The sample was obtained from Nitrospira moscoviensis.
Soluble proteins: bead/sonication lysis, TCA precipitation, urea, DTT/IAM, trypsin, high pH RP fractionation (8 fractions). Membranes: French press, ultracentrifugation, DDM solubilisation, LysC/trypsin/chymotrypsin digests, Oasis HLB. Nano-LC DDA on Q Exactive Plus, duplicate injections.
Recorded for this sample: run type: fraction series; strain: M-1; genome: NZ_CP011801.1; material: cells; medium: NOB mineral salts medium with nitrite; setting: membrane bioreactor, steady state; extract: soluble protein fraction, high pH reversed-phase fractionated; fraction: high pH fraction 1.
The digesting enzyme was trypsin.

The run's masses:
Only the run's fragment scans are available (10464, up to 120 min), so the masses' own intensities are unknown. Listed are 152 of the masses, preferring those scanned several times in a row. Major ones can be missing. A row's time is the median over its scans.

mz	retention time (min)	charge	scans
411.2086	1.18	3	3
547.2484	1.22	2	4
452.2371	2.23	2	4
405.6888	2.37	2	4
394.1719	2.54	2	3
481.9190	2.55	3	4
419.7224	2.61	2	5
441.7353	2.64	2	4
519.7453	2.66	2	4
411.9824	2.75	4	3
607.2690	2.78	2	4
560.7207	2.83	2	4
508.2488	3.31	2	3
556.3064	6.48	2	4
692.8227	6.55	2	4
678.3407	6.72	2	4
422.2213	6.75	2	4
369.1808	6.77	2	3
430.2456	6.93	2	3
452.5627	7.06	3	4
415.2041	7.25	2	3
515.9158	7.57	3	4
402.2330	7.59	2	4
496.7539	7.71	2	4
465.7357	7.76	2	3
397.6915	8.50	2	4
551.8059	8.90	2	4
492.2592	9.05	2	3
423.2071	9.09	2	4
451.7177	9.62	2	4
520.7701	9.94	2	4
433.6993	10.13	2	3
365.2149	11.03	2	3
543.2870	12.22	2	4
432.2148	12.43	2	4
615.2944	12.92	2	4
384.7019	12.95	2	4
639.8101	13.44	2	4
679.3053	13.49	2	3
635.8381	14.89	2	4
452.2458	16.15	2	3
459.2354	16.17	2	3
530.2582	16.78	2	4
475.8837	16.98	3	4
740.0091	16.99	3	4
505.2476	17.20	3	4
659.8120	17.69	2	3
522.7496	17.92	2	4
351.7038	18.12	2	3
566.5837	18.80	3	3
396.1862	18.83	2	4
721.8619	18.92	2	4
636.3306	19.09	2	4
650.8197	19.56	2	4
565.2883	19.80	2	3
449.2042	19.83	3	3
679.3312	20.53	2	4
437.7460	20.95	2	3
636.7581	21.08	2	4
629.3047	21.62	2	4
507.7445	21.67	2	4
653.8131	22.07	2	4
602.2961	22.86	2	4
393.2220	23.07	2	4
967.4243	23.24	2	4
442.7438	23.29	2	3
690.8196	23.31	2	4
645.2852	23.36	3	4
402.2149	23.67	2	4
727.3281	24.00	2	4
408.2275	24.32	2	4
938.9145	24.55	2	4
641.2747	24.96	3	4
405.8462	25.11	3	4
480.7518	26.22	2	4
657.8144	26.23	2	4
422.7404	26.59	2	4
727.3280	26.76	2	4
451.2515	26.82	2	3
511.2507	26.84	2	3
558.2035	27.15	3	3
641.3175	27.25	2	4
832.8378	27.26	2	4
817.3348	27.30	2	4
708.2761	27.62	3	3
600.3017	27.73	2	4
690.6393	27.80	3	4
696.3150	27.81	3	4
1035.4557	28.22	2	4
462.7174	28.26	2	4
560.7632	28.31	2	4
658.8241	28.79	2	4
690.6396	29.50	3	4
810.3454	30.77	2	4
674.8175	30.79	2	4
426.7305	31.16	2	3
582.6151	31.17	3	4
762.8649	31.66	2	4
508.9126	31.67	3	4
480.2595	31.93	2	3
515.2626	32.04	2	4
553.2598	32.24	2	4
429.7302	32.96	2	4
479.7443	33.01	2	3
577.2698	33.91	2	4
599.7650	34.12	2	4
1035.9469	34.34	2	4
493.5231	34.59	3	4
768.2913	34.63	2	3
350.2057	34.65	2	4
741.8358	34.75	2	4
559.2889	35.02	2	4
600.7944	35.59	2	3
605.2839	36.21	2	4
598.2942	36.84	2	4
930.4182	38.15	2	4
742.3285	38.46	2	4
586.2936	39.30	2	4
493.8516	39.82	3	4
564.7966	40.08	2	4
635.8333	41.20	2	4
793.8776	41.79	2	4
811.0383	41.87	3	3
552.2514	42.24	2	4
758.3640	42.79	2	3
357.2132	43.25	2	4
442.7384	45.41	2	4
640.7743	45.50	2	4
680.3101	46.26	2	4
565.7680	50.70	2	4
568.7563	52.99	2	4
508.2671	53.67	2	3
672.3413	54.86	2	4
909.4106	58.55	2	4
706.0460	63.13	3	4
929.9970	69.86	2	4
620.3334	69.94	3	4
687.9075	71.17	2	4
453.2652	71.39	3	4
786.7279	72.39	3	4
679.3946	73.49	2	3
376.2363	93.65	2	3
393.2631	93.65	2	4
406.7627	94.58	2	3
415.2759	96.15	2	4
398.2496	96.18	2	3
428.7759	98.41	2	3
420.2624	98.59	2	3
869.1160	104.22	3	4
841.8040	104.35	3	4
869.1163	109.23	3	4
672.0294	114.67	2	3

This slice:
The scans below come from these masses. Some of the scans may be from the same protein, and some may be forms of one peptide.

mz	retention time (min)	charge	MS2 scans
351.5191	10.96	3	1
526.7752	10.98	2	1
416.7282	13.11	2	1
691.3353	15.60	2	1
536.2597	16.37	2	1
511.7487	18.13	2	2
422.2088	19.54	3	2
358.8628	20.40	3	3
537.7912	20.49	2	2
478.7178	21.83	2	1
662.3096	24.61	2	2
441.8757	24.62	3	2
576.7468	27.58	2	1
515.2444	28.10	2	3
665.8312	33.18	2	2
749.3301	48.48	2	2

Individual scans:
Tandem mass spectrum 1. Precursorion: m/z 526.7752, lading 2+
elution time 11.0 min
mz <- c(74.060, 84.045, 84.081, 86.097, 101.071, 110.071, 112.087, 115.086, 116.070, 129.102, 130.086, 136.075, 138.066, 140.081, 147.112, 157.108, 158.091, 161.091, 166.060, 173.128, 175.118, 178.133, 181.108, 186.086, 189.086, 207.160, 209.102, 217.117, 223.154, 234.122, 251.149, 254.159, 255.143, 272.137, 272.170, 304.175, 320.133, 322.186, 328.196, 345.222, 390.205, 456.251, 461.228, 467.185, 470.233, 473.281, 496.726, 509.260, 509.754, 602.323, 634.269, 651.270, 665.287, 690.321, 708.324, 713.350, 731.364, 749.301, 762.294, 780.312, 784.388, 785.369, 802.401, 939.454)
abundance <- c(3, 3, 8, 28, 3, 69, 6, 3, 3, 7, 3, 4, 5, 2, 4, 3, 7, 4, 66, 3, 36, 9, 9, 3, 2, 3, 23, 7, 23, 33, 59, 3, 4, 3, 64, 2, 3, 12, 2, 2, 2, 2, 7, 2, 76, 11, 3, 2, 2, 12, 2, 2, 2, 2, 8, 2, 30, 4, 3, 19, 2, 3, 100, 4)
Matches:
#1 IHAEEQGLR	0.99
Fragment matches: 84.045 [E-H2O immonium] | 86.097 [L/I immonium] | 101.071 [Q immonium] | 110.071 [H immonium] | 112.087 [R-NH3 immonium] | 157.108 [y(1)-H2O] | 158.091 [y(1)-NH3] | 175.118 [y(1)] | 181.108 [HA-CO internal] | 186.086 [QG internal] | 209.102 [HA internal] | 223.154 [a(2)] | 251.149 [b(2)] | 304.175 [b(3)-H2O] | 322.186 [b(3)] | 328.196 [y(3)-NH3] | 345.222 [y(3)] | 456.251 [y(4)-NH3] | 461.228 [y(8)-H2O++] | 467.185 [HAEE internal] | 470.233 [y(8)++] | 473.281 [y(4)] | 602.323 [y(5)] | 690.321 [b(6)-H2O] | 708.324 [b(6)] | 713.350 [y(6)-H2O] | 731.364 [y(6)] | 784.388 [y(7)-H2O] | 785.369 [y(7)-NH3] | 802.401 [y(7)] | 939.454 [y(8)]

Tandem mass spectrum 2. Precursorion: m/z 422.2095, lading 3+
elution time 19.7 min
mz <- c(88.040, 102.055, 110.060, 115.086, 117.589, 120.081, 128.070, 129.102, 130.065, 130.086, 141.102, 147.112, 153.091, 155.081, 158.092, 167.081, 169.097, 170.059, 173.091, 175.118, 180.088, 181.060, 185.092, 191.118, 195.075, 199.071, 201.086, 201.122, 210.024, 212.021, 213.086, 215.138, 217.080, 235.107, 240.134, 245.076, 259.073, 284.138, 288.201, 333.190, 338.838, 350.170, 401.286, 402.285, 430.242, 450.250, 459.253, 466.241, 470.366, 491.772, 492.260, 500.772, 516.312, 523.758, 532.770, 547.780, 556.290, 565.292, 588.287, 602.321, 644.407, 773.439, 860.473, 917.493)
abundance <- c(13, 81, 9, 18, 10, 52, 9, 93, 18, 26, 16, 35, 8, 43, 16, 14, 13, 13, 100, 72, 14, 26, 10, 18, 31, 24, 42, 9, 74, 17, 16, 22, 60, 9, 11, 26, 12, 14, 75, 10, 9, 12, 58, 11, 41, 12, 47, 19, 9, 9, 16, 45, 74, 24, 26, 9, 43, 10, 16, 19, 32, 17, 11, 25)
Matches:
#1 AEM[+15.9949]GSEKDLLR	0.99
Fragment matches: 88.040 [D immonium] | 102.055 [E immonium] | 158.092 [y(1)-NH3] | 173.091 [a(2)] | 175.118 [y(1)] | 201.086 [b(2)] | 288.201 [y(2)] | 401.286 [y(3)] | 450.250 [y(8)-H2O++] | 459.253 [y(8)++] | 500.772 [y(9)-CH4SO++] | 516.312 [y(4)] | 523.758 [y(9)-H2O++] | 532.770 [y(9)++] | 588.287 [y(10)-H2O++] | 644.407 [y(5)] | 773.439 [y(6)] | 860.473 [y(7)] | 917.493 [y(8)]

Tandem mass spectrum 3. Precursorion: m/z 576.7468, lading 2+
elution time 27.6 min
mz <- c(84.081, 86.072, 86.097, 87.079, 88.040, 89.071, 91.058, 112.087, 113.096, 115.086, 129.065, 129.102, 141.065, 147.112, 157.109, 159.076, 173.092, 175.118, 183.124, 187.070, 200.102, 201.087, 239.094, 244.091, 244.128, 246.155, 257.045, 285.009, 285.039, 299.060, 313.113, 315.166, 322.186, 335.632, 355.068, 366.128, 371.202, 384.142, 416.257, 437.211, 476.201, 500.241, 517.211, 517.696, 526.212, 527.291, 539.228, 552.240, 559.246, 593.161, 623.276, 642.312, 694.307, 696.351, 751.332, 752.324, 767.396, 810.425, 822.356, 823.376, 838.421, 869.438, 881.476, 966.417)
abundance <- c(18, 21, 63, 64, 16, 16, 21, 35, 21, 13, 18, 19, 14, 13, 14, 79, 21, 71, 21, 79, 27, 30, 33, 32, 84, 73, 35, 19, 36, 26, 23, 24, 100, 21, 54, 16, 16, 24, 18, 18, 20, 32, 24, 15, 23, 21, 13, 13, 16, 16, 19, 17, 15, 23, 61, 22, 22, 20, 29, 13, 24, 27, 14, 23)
Matches:
#1 DAGSAGAADDFR	0.99
Fragment matches: 88.040 [a(1)] | 112.087 [R-NH3 immonium] | 157.109 [y(1)-H2O] | 159.076 [a(2)] | 175.118 [y(1)] | 187.070 [b(2)] | 200.102 [AGA internal] | 244.091 [b(3)] | 313.113 [b(4)-H2O] | 322.186 [y(2)] | 437.211 [y(3)] | 552.240 [y(4)] | 623.276 [y(5)] | 694.307 [y(6)] | 751.332 [y(7)] | 966.417 [y(10)]

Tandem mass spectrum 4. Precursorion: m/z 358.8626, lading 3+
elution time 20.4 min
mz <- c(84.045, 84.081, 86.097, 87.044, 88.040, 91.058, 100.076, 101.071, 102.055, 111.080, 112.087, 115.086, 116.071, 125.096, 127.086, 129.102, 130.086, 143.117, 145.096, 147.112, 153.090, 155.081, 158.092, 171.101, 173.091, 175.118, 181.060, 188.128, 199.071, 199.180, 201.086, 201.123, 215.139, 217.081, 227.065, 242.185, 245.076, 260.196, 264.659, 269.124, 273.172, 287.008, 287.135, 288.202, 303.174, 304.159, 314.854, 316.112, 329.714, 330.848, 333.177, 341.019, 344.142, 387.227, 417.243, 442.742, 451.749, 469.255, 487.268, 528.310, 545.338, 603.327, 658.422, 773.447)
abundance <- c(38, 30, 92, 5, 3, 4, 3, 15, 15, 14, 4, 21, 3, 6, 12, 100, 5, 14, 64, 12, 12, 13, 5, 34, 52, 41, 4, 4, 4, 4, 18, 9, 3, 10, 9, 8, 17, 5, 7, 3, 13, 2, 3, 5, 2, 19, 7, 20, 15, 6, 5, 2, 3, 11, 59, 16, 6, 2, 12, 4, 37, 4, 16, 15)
Matches:
#1 TAEDLKIER	0.99
Fragment matches: 84.045 [E-H2O immonium] | 84.081 [K-NH3 immonium] | 86.097 [L/I immonium] | 88.040 [D immonium] | 102.055 [E immonium] | 112.087 [R-NH3 immonium] | 145.096 [a(2)] | 155.081 [b(2)-H2O] | 158.092 [y(1)-NH3] | 173.091 [b(2)] | 175.118 [y(1)] | 201.086 [AE internal] | 217.081 [ED-CO internal] | 227.065 [ED-H2O internal] | 242.185 [LK internal] | 245.076 [ED internal] | 264.659 [y(4)-NH3++] | 273.172 [y(4)++] | 287.135 [y(2)-NH3] | 304.159 [y(2)] | 316.112 [AED internal] | 329.714 [y(5)++] | 387.227 [y(6)++] | 417.243 [y(3)] | 442.742 [y(7)-H2O++] | 451.749 [y(7)++] | 487.268 [y(8)++] | 528.310 [y(4)-NH3] | 545.338 [y(4)] | 658.422 [y(5)] | 773.447 [y(6)]

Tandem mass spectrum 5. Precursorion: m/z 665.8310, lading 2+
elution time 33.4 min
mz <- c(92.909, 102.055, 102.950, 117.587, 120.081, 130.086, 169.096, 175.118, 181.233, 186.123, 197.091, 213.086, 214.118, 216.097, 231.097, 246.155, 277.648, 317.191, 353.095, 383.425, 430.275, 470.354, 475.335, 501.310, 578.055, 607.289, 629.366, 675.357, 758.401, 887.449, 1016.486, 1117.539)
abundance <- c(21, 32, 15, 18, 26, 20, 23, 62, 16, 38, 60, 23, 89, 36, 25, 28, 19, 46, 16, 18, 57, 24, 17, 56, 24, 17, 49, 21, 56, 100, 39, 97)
Matches:
#1 VNTEEEQALAAR	0.99
Fragment matches: 102.055 [E immonium] | 175.118 [y(1)] | 186.123 [a(2)] | 197.091 [b(2)-NH3] | 213.086 [TE-H2O internal] | 214.118 [b(2)] | 216.097 [NT internal] | 231.097 [TE internal] | 246.155 [y(2)] | 317.191 [y(3)] | 430.275 [y(4)] | 501.310 [y(5)] | 607.289 [y(11)-H2O++] | 629.366 [y(6)] | 758.401 [y(7)] | 887.449 [y(8)] | 1016.486 [y(9)] | 1117.539 [y(10)]

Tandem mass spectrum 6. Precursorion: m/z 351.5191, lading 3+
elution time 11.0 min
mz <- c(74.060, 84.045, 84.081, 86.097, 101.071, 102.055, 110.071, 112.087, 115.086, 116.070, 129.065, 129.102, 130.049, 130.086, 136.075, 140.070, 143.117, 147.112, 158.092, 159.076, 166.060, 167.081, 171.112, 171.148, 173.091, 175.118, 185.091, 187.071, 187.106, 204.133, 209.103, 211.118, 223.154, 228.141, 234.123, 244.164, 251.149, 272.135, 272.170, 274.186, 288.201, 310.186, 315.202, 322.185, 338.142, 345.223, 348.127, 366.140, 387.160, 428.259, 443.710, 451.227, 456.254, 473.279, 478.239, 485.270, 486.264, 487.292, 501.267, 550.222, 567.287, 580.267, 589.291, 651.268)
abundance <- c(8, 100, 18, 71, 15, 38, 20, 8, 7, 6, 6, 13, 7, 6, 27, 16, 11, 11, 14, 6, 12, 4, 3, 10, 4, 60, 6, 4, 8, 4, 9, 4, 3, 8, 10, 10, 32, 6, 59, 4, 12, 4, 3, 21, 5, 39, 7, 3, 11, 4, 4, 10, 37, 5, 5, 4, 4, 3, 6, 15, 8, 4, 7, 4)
Same neutral mass as scan 1, at another charge and at about the same time. Recurring here: scan 1's b(2), b(3), y(1), y(3) and y(4).
Matches:
#1 IHAEEQGLR	0.99
Fragment matches: 84.045 [E-H2O immonium] | 86.097 [L/I immonium] | 101.071 [Q immonium] | 102.055 [E immonium] | 110.071 [H immonium] | 112.087 [R-NH3 immonium] | 158.092 [y(1)-NH3] | 175.118 [y(1)] | 223.154 [a(2)] | 251.149 [b(2)] | 288.201 [y(2)] | 322.185 [b(3)] | 338.142 [HAE internal] | 345.223 [y(3)] | 451.227 [b(4)] | 456.254 [y(4)-NH3] | 473.279 [y(4)] | 580.267 [b(5)]

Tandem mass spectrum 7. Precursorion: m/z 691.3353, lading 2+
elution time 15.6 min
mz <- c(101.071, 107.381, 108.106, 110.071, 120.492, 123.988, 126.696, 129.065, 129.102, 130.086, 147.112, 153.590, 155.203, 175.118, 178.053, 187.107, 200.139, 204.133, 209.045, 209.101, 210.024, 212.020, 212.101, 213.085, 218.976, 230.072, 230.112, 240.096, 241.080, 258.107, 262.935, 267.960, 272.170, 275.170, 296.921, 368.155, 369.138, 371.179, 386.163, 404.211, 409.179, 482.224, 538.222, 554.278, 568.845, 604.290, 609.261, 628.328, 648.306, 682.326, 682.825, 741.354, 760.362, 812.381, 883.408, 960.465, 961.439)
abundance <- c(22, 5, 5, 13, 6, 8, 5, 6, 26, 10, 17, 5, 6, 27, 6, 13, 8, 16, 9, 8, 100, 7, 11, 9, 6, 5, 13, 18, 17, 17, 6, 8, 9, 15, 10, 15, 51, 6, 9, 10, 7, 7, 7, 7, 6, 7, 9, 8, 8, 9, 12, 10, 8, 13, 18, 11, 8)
Matches:
#1 QEQLAAHAEEAGK	0.99
Fragment matches: 101.071 [a(1)] | 110.071 [H immonium] | 129.065 [AG internal] | 129.102 [y(1)-H2O] | 130.086 [y(1)-NH3] | 147.112 [y(1)] | 187.107 [y(2)-NH3] | 204.133 [y(2)] | 209.101 [AH internal] | 230.112 [a(2)] | 240.096 [b(2)-H2O] | 241.080 [b(2)-NH3] | 258.107 [b(2)] | 275.170 [y(3)] | 368.155 [b(3)-H2O] | 369.138 [b(3)-NH3] | 371.179 [y(7)++] | 386.163 [b(3)] | 404.211 [y(4)] | 409.179 [AHAE internal] | 482.224 [b(4)-NH3] | 554.278 [y(11)-NH3++] | 604.290 [y(6)] | 682.326 [prec-H2O++] | 682.825 [prec-NH3++] | 741.354 [y(7)] | 760.362 [b(7)-H2O] | 812.381 [y(8)] | 961.439 [b(9)-NH3]

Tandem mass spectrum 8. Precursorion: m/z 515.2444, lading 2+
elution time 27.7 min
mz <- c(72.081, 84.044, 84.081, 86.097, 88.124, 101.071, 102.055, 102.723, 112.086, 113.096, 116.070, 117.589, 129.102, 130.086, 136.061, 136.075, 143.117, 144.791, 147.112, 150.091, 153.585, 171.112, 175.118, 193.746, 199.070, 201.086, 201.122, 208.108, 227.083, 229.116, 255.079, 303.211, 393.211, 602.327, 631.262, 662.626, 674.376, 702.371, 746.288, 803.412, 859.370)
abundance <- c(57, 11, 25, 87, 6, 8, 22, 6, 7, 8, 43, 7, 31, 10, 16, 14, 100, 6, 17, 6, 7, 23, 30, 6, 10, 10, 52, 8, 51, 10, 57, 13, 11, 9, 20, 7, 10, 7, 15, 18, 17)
Matches:
#1 AVLDDRDEP	0.65
#2 another sequence or form	0.35
Fragment matches: 72.081 [V immonium] | 84.044 [E-H2O immonium] | 86.097 [L/I immonium] | 102.055 [E immonium] | 112.086 [R-NH3 immonium] | 116.070 [y(1)] | 143.117 [a(2)] | 171.112 [b(2)] | 201.122 [LD-CO internal] | 229.116 [LD internal] | 631.262 [y(5)] | 746.288 [y(6)] | 859.370 [y(7)]

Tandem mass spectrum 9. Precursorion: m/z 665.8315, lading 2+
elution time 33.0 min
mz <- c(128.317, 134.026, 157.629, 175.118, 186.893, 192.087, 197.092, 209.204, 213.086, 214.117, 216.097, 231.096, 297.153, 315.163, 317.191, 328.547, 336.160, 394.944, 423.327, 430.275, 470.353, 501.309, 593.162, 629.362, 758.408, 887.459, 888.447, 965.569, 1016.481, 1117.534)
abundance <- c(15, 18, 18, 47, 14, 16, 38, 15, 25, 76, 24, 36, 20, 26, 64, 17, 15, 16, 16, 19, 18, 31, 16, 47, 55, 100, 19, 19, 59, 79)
Same precursor as scan 5 and at about the same time. The peaks in common include scan 5's y(3), y(4), y(5), y(6), y(7), y(8), y(9) and y(10).
Matches:
#1 VNTEEEQALAAR	0.99
Fragment matches: 175.118 [y(1)] | 197.092 [b(2)-NH3] | 213.086 [TE-H2O internal] | 214.117 [b(2)] | 216.097 [NT internal] | 231.096 [TE internal] | 297.153 [b(3)-H2O] | 315.163 [b(3)] | 317.191 [y(3)] | 430.275 [y(4)] | 501.309 [y(5)] | 629.362 [y(6)] | 758.408 [y(7)] | 887.459 [y(8)] | 1016.481 [y(9)] | 1117.534 [y(10)]

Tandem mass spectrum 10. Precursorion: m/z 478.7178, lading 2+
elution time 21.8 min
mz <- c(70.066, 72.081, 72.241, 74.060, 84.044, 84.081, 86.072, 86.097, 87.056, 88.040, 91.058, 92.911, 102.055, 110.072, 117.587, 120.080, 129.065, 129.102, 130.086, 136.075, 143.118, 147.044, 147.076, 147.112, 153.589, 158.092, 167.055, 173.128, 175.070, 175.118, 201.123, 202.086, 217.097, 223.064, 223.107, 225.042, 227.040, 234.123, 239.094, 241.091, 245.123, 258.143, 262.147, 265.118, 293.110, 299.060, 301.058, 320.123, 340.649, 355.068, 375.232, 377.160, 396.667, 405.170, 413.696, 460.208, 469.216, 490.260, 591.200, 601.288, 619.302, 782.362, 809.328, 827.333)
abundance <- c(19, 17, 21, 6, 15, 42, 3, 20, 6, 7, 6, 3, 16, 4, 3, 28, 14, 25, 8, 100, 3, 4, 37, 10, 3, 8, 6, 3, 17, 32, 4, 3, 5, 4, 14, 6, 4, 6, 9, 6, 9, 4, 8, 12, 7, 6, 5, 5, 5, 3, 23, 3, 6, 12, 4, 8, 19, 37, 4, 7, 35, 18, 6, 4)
Matches:
#1 SSYEDISR	0.99
Fragment matches: 84.044 [E-H2O immonium] | 86.097 [L/I immonium] | 88.040 [D immonium] | 102.055 [E immonium] | 136.075 [Y immonium] | 147.076 [a(2)] | 158.092 [y(1)-NH3] | 173.128 [IS-CO internal] | 175.070 [b(2)] | 175.118 [y(1)] | 201.123 [IS internal] | 245.123 [y(2)-NH3] | 262.147 [y(2)] | 265.118 [YE-CO internal] | 293.110 [YE internal] | 320.123 [b(3)-H2O] | 375.232 [y(3)] | 490.260 [y(4)] | 601.288 [y(5)-H2O] | 619.302 [y(5)] | 782.362 [y(6)]

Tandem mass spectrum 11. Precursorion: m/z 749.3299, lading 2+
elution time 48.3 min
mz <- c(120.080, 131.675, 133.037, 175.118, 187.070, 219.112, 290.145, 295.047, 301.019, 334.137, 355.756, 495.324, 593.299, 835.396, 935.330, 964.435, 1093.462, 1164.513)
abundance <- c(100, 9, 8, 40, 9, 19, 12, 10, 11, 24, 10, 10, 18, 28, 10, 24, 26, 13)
Matches:
#1 ADFAEENQGFVDR	0.99
Fragment matches: 120.080 [F immonium] | 175.118 [y(1)] | 187.070 [b(2)] | 219.112 [FA internal] | 290.145 [y(2)] | 334.137 [b(3)] | 593.299 [y(5)] | 835.396 [y(7)] | 964.435 [y(8)] | 1164.513 [y(10)]

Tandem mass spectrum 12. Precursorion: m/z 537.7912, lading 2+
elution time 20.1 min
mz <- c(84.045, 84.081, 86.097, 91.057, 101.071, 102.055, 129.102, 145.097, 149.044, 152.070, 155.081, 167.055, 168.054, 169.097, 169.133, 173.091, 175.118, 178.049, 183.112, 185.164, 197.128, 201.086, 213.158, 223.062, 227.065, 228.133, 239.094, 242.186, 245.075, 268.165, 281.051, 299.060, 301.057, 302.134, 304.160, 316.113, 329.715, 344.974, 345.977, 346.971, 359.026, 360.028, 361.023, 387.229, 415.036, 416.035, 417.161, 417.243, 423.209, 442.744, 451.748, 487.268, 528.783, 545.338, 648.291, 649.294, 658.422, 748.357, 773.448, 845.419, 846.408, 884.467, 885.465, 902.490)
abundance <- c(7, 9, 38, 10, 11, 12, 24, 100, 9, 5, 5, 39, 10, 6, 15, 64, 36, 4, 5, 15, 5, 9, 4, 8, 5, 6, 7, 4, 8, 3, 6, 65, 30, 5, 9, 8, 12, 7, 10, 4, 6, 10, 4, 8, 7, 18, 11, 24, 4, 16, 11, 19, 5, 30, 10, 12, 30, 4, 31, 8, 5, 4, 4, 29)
The same neutral mass as scan 4, at another charge and at about the same time. Recurring here: that scan's y(3), y(4), y(5), y(5)++, y(6), y(6)++, y(7)++ and y(8)++.
Matches:
#1 TAEDLKIER	0.99
Fragment matches: 84.045 [E-H2O immonium] | 84.081 [K-NH3 immonium] | 86.097 [L/I immonium] | 102.055 [E immonium] | 145.097 [a(2)] | 155.081 [b(2)-H2O] | 173.091 [b(2)] | 175.118 [y(1)] | 201.086 [AE internal] | 227.065 [ED-H2O internal] | 242.186 [LK internal] | 245.075 [ED internal] | 302.134 [b(3)] | 304.160 [y(2)] | 316.113 [AED internal] | 329.715 [y(5)++] | 387.229 [y(6)++] | 417.161 [b(4)] | 417.243 [y(3)] | 442.744 [y(7)-H2O++] | 451.748 [y(7)++] | 487.268 [y(8)++] | 528.783 [prec-H2O++] | 545.338 [y(4)] | 658.422 [y(5)] | 773.448 [y(6)] | 885.465 [y(7)-NH3] | 902.490 [y(7)]

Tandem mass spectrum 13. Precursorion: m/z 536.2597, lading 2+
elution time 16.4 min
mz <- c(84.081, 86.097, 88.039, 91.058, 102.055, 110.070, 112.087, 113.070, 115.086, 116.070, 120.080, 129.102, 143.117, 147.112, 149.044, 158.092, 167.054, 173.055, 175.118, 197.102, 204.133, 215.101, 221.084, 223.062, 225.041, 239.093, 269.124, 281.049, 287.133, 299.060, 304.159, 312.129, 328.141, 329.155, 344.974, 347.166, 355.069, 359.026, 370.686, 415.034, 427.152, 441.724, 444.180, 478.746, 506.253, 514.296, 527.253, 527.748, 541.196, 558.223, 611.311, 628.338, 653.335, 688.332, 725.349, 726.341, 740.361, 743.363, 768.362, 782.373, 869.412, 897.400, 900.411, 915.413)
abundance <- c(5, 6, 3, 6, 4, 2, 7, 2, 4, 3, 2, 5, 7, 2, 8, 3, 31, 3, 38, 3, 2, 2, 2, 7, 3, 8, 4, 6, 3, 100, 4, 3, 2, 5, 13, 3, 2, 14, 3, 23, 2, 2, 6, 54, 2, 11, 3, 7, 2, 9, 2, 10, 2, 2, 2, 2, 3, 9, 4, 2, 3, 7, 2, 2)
Matches:
#1 DGRDNPLER	0.99
Fragment matches: 86.097 [L/I immonium] | 88.039 [a(1)] | 102.055 [E immonium] | 112.087 [R-NH3 immonium] | 158.092 [y(1)-NH3] | 173.055 [b(2)] | 175.118 [y(1)] | 287.133 [y(2)-NH3] | 304.159 [y(2)] | 312.129 [b(3)-NH3] | 328.141 [b(6)++] | 329.155 [b(3)] | 427.152 [b(4)-NH3] | 441.724 [y(7)-NH3++] | 444.180 [b(4)] | 478.746 [y(8)++] | 514.296 [y(4)] | 527.253 [prec-H2O++] | 527.748 [prec-NH3++] | 541.196 [b(5)-NH3] | 558.223 [b(5)] | 611.311 [y(5)-NH3] | 628.338 [y(5)] | 725.349 [y(6)-H2O] | 726.341 [y(6)-NH3] | 740.361 [a(7)] | 743.363 [y(6)] | 768.362 [b(7)] | 897.400 [b(8)]

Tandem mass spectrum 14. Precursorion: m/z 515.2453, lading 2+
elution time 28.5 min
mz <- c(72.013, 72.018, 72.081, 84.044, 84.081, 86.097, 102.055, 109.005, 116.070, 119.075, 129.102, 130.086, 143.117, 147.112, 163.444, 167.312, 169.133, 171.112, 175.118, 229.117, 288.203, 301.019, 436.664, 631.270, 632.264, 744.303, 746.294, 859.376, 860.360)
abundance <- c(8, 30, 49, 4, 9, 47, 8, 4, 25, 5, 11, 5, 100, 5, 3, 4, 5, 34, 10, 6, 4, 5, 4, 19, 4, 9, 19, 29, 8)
Matches:
#1 AVLDDRDEP	0.55
#2 another sequence or form	0.45
Fragment matches: 72.081 [V immonium] | 84.044 [E-H2O immonium] | 86.097 [L/I immonium] | 102.055 [E immonium] | 116.070 [y(1)] | 143.117 [a(2)] | 171.112 [b(2)] | 229.117 [LD internal] | 631.270 [y(5)] | 746.294 [y(6)] | 859.376 [y(7)]

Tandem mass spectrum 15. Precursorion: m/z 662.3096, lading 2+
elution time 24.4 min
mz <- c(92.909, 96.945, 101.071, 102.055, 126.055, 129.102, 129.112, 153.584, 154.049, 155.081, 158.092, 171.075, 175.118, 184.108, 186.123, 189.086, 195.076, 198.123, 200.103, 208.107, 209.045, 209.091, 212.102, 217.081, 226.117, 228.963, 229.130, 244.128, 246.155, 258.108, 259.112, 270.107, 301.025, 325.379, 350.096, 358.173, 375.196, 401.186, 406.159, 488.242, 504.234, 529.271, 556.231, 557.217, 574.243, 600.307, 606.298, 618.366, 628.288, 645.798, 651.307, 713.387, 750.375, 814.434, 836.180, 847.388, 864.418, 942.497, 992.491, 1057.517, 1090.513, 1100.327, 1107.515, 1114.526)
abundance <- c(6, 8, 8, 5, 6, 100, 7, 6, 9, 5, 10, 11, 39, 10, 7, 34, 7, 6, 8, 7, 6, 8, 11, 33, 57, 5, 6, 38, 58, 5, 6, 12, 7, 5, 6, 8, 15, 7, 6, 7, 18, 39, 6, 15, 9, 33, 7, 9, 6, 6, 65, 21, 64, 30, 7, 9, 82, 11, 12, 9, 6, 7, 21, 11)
Matches:
#1 SEDKNVFEEAR	0.99
Fragment matches: 102.055 [E immonium] | 129.112 [R immonium] | 158.092 [y(1)-NH3] | 175.118 [y(1)] | 189.086 [a(2)] | 217.081 [b(2)] | 229.130 [y(2)-NH3] | 244.128 [DK internal] | 246.155 [y(2)] | 358.173 [y(3)-NH3] | 375.196 [y(3)] | 406.159 [FEE internal] | 488.242 [y(8)-NH3++] | 504.234 [y(4)] | 556.231 [b(5)-H2O] | 557.217 [b(5)-NH3] | 574.243 [b(5)] | 651.307 [y(5)] | 750.375 [y(6)] | 847.388 [y(7)-NH3] | 864.418 [y(7)] | 1090.513 [y(9)-NH3]

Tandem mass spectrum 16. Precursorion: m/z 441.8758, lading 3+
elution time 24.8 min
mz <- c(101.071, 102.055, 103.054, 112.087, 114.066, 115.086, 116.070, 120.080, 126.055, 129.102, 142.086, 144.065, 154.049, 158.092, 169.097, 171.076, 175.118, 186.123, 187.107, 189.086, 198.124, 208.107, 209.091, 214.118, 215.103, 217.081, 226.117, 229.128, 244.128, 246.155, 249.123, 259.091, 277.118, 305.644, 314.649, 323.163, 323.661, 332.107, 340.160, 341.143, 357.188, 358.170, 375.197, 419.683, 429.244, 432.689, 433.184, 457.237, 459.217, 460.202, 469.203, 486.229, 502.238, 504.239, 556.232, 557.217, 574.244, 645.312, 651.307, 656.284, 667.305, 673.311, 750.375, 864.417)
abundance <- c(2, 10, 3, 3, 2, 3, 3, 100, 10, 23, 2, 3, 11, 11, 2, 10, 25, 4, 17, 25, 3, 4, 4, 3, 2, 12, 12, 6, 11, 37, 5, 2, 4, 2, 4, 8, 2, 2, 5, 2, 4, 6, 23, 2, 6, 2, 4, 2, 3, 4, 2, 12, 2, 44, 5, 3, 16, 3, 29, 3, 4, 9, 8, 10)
Same neutral mass as scan 15, in a different charge state and at about the same time. The peaks in common include scan 15's b(5), y(1), y(2), y(3), y(4), y(5), y(6) and y(7).
Matches:
#1 SEDKNVFEEAR	0.99
Fragment matches: 102.055 [E immonium] | 112.087 [R-NH3 immonium] | 120.080 [F immonium] | 158.092 [y(1)-NH3] | 175.118 [y(1)] | 186.123 [NV-CO internal] | 189.086 [a(2)] | 214.118 [NV internal] | 217.081 [b(2)] | 229.128 [y(2)-NH3] | 244.128 [DK internal] | 246.155 [y(2)] | 249.123 [FE-CO internal] | 259.091 [EE internal] | 277.118 [FE internal] | 332.107 [b(3)] | 357.188 [y(3)-H2O] | 358.170 [y(3)-NH3] | 375.197 [y(3)] | 457.237 [DKNV internal] | 460.202 [b(4)] | 486.229 [y(4)-H2O] | 504.239 [y(4)] | 556.232 [b(5)-H2O] | 557.217 [b(5)-NH3] | 574.244 [b(5)] | 651.307 [y(5)] | 656.284 [b(6)-NH3] | 673.311 [b(6)] | 750.375 [y(6)] | 864.417 [y(7)]

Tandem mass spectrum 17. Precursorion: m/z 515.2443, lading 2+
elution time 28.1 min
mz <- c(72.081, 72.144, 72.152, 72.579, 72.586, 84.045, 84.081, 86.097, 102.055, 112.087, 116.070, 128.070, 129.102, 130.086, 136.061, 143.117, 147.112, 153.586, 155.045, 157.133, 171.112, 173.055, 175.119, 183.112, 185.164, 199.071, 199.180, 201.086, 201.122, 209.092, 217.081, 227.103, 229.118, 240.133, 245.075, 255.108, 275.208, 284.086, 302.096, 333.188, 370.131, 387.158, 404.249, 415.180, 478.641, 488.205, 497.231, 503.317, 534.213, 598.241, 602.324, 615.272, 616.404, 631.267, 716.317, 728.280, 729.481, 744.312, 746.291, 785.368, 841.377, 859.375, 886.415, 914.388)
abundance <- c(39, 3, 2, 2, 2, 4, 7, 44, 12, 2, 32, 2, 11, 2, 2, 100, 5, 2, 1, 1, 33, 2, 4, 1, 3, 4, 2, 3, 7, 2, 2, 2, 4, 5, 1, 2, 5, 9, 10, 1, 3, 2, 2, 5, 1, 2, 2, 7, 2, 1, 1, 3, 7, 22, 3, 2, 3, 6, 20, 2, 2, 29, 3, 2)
Matches:
#1 AVLDDRDEP	0.80
#2 another sequence or form	0.20
Fragment matches: 72.081 [V immonium] | 84.045 [E-H2O immonium] | 86.097 [L/I immonium] | 102.055 [E immonium] | 112.087 [R-NH3 immonium] | 116.070 [y(1)] | 143.117 [a(2)] | 171.112 [b(2)] | 201.122 [LD-CO internal] | 217.081 [DE-CO internal] | 227.103 [y(2)-H2O] | 229.118 [LD internal] | 245.075 [DE internal] | 387.158 [DDR internal] | 631.267 [y(5)] | 728.280 [y(6)-H2O] | 746.291 [y(6)] | 785.368 [b(7)] | 859.375 [y(7)]

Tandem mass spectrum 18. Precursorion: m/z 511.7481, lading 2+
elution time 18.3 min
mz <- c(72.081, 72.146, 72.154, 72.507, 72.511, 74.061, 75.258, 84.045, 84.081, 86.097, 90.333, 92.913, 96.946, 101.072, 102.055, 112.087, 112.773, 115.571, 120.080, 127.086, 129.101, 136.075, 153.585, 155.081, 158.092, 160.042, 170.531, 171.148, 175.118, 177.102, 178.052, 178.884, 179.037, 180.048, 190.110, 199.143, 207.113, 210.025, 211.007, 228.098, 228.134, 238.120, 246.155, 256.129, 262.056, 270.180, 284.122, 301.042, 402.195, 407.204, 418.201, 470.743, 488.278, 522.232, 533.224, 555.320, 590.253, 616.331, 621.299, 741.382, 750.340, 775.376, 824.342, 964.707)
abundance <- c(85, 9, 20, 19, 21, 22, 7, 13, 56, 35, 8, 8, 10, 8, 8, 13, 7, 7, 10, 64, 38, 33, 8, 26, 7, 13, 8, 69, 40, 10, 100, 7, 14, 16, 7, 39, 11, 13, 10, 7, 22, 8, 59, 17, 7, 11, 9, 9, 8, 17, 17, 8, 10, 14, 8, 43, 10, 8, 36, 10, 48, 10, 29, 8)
Matches:
#1 VVAYGN[+0.9840]GDAR	0.99
Fragment matches: 72.081 [V immonium] | 112.087 [R-NH3 immonium] | 136.075 [Y immonium] | 158.092 [y(1)-NH3] | 171.148 [a(2)] | 175.118 [y(1)] | 199.143 [b(2)] | 246.155 [y(2)] | 270.180 [b(3)] | 418.201 [y(4)] | 533.224 [y(5)] | 590.253 [y(6)] | 824.342 [y(8)]

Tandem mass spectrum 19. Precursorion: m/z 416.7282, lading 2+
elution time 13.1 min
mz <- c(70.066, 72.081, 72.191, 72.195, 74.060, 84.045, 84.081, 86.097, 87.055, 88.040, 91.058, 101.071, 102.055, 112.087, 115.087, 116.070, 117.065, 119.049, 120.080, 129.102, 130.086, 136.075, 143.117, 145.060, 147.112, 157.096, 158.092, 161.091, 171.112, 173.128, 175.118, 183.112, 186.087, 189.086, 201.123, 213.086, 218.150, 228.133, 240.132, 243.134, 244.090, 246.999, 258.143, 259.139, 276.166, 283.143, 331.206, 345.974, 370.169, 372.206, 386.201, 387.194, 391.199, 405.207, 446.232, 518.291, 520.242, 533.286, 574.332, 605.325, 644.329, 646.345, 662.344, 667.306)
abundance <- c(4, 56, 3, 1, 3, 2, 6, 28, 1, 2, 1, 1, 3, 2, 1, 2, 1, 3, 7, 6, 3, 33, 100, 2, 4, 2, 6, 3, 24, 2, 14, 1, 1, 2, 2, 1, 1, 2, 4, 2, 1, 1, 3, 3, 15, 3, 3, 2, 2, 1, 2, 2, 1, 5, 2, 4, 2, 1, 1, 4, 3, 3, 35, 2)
Matches:
#1 AVGSLETR	0.99
Fragment matches: 72.081 [V immonium] | 74.060 [T immonium] | 84.045 [E-H2O immonium] | 86.097 [L/I immonium] | 102.055 [E immonium] | 112.087 [R-NH3 immonium] | 117.065 [GS-CO internal] | 129.102 [VG-CO internal] | 143.117 [a(2)] | 145.060 [GS internal] | 157.096 [VG internal] | 158.092 [y(1)-NH3] | 171.112 [b(2)] | 173.128 [SL-CO internal] | 175.118 [y(1)] | 183.112 [SL-H2O internal] | 201.123 [SL internal] | 228.133 [b(3)] | 240.132 [GSL-H2O internal] | 243.134 [LE internal] | 258.143 [GSL internal] | 259.139 [y(2)-NH3] | 276.166 [y(2)] | 372.206 [y(7)-H2O++] | 387.194 [y(3)-H2O] | 405.207 [y(3)] | 518.291 [y(4)] | 605.325 [y(5)] | 644.329 [y(6)-H2O] | 662.344 [y(6)]

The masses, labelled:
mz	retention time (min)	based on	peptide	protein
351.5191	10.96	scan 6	IHAEEQGLR	ntrX
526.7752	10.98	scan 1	IHAEEQGLR	ntrX
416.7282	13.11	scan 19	AVGSLETR	Putative DNA recombination protein RmuC (A0A0K2G795)
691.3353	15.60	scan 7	QEQLAAHAEEAGK	Putative DNA recombination protein RmuC (A0A0K2G795)
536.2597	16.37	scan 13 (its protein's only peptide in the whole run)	DGRDNPLER	ppiB (rests on one peptide)
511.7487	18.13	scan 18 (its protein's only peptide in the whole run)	VVAYGN[+0.9840]GDAR	Replication-associated recombination protein A (A0A0K2GIL3) (rests on one peptide)
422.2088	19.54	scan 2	AEM[+15.9949]GSEKDLLR	acnA
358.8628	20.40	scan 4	TAEDLKIER	ntrX
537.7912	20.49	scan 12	TAEDLKIER	ntrX
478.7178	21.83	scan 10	SSYEDISR	acnA
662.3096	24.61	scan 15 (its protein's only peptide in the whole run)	SEDKNVFEEAR	fbaB (rests on one peptide)
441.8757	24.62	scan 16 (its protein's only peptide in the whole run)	SEDKNVFEEAR	fbaB (rests on one peptide)
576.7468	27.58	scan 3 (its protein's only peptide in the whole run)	DAGSAGAADDFR	oliA (rests on one peptide)
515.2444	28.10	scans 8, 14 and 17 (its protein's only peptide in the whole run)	AVLDDRDEP (uncertain)	Antitoxin (A0A0K2GFD6), if the peptide is right (rests on one peptide)
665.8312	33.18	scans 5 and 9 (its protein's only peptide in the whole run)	VNTEEEQALAAR	trxC (rests on one peptide)
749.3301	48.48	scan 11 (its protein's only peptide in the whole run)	ADFAEENQGFVDR	Methyltransferase domain-containing protein (A0A0K2GAA0) (rests on one peptide)

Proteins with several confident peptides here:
- Scans 1, 4, 6 and 12: 2 peptides of Nitrogen assimilation regulatory protein NtrX (ntrX, A0A0K2G9K9). These scans cover residues 328-336 and 438-446 of its 464 residues.
- Scans 2 and 10: 2 peptides of Aconitate hydratase A (acnA, A0A0K2G845). These scans cover residues 97-107 and 359-366 of its 748 residues.
- Scans 7 and 19: 2 peptides of Putative DNA recombination protein RmuC (NITMOv2_0415, A0A0K2G795). These scans cover residues 375-387 and 420-427 of its 465 residues.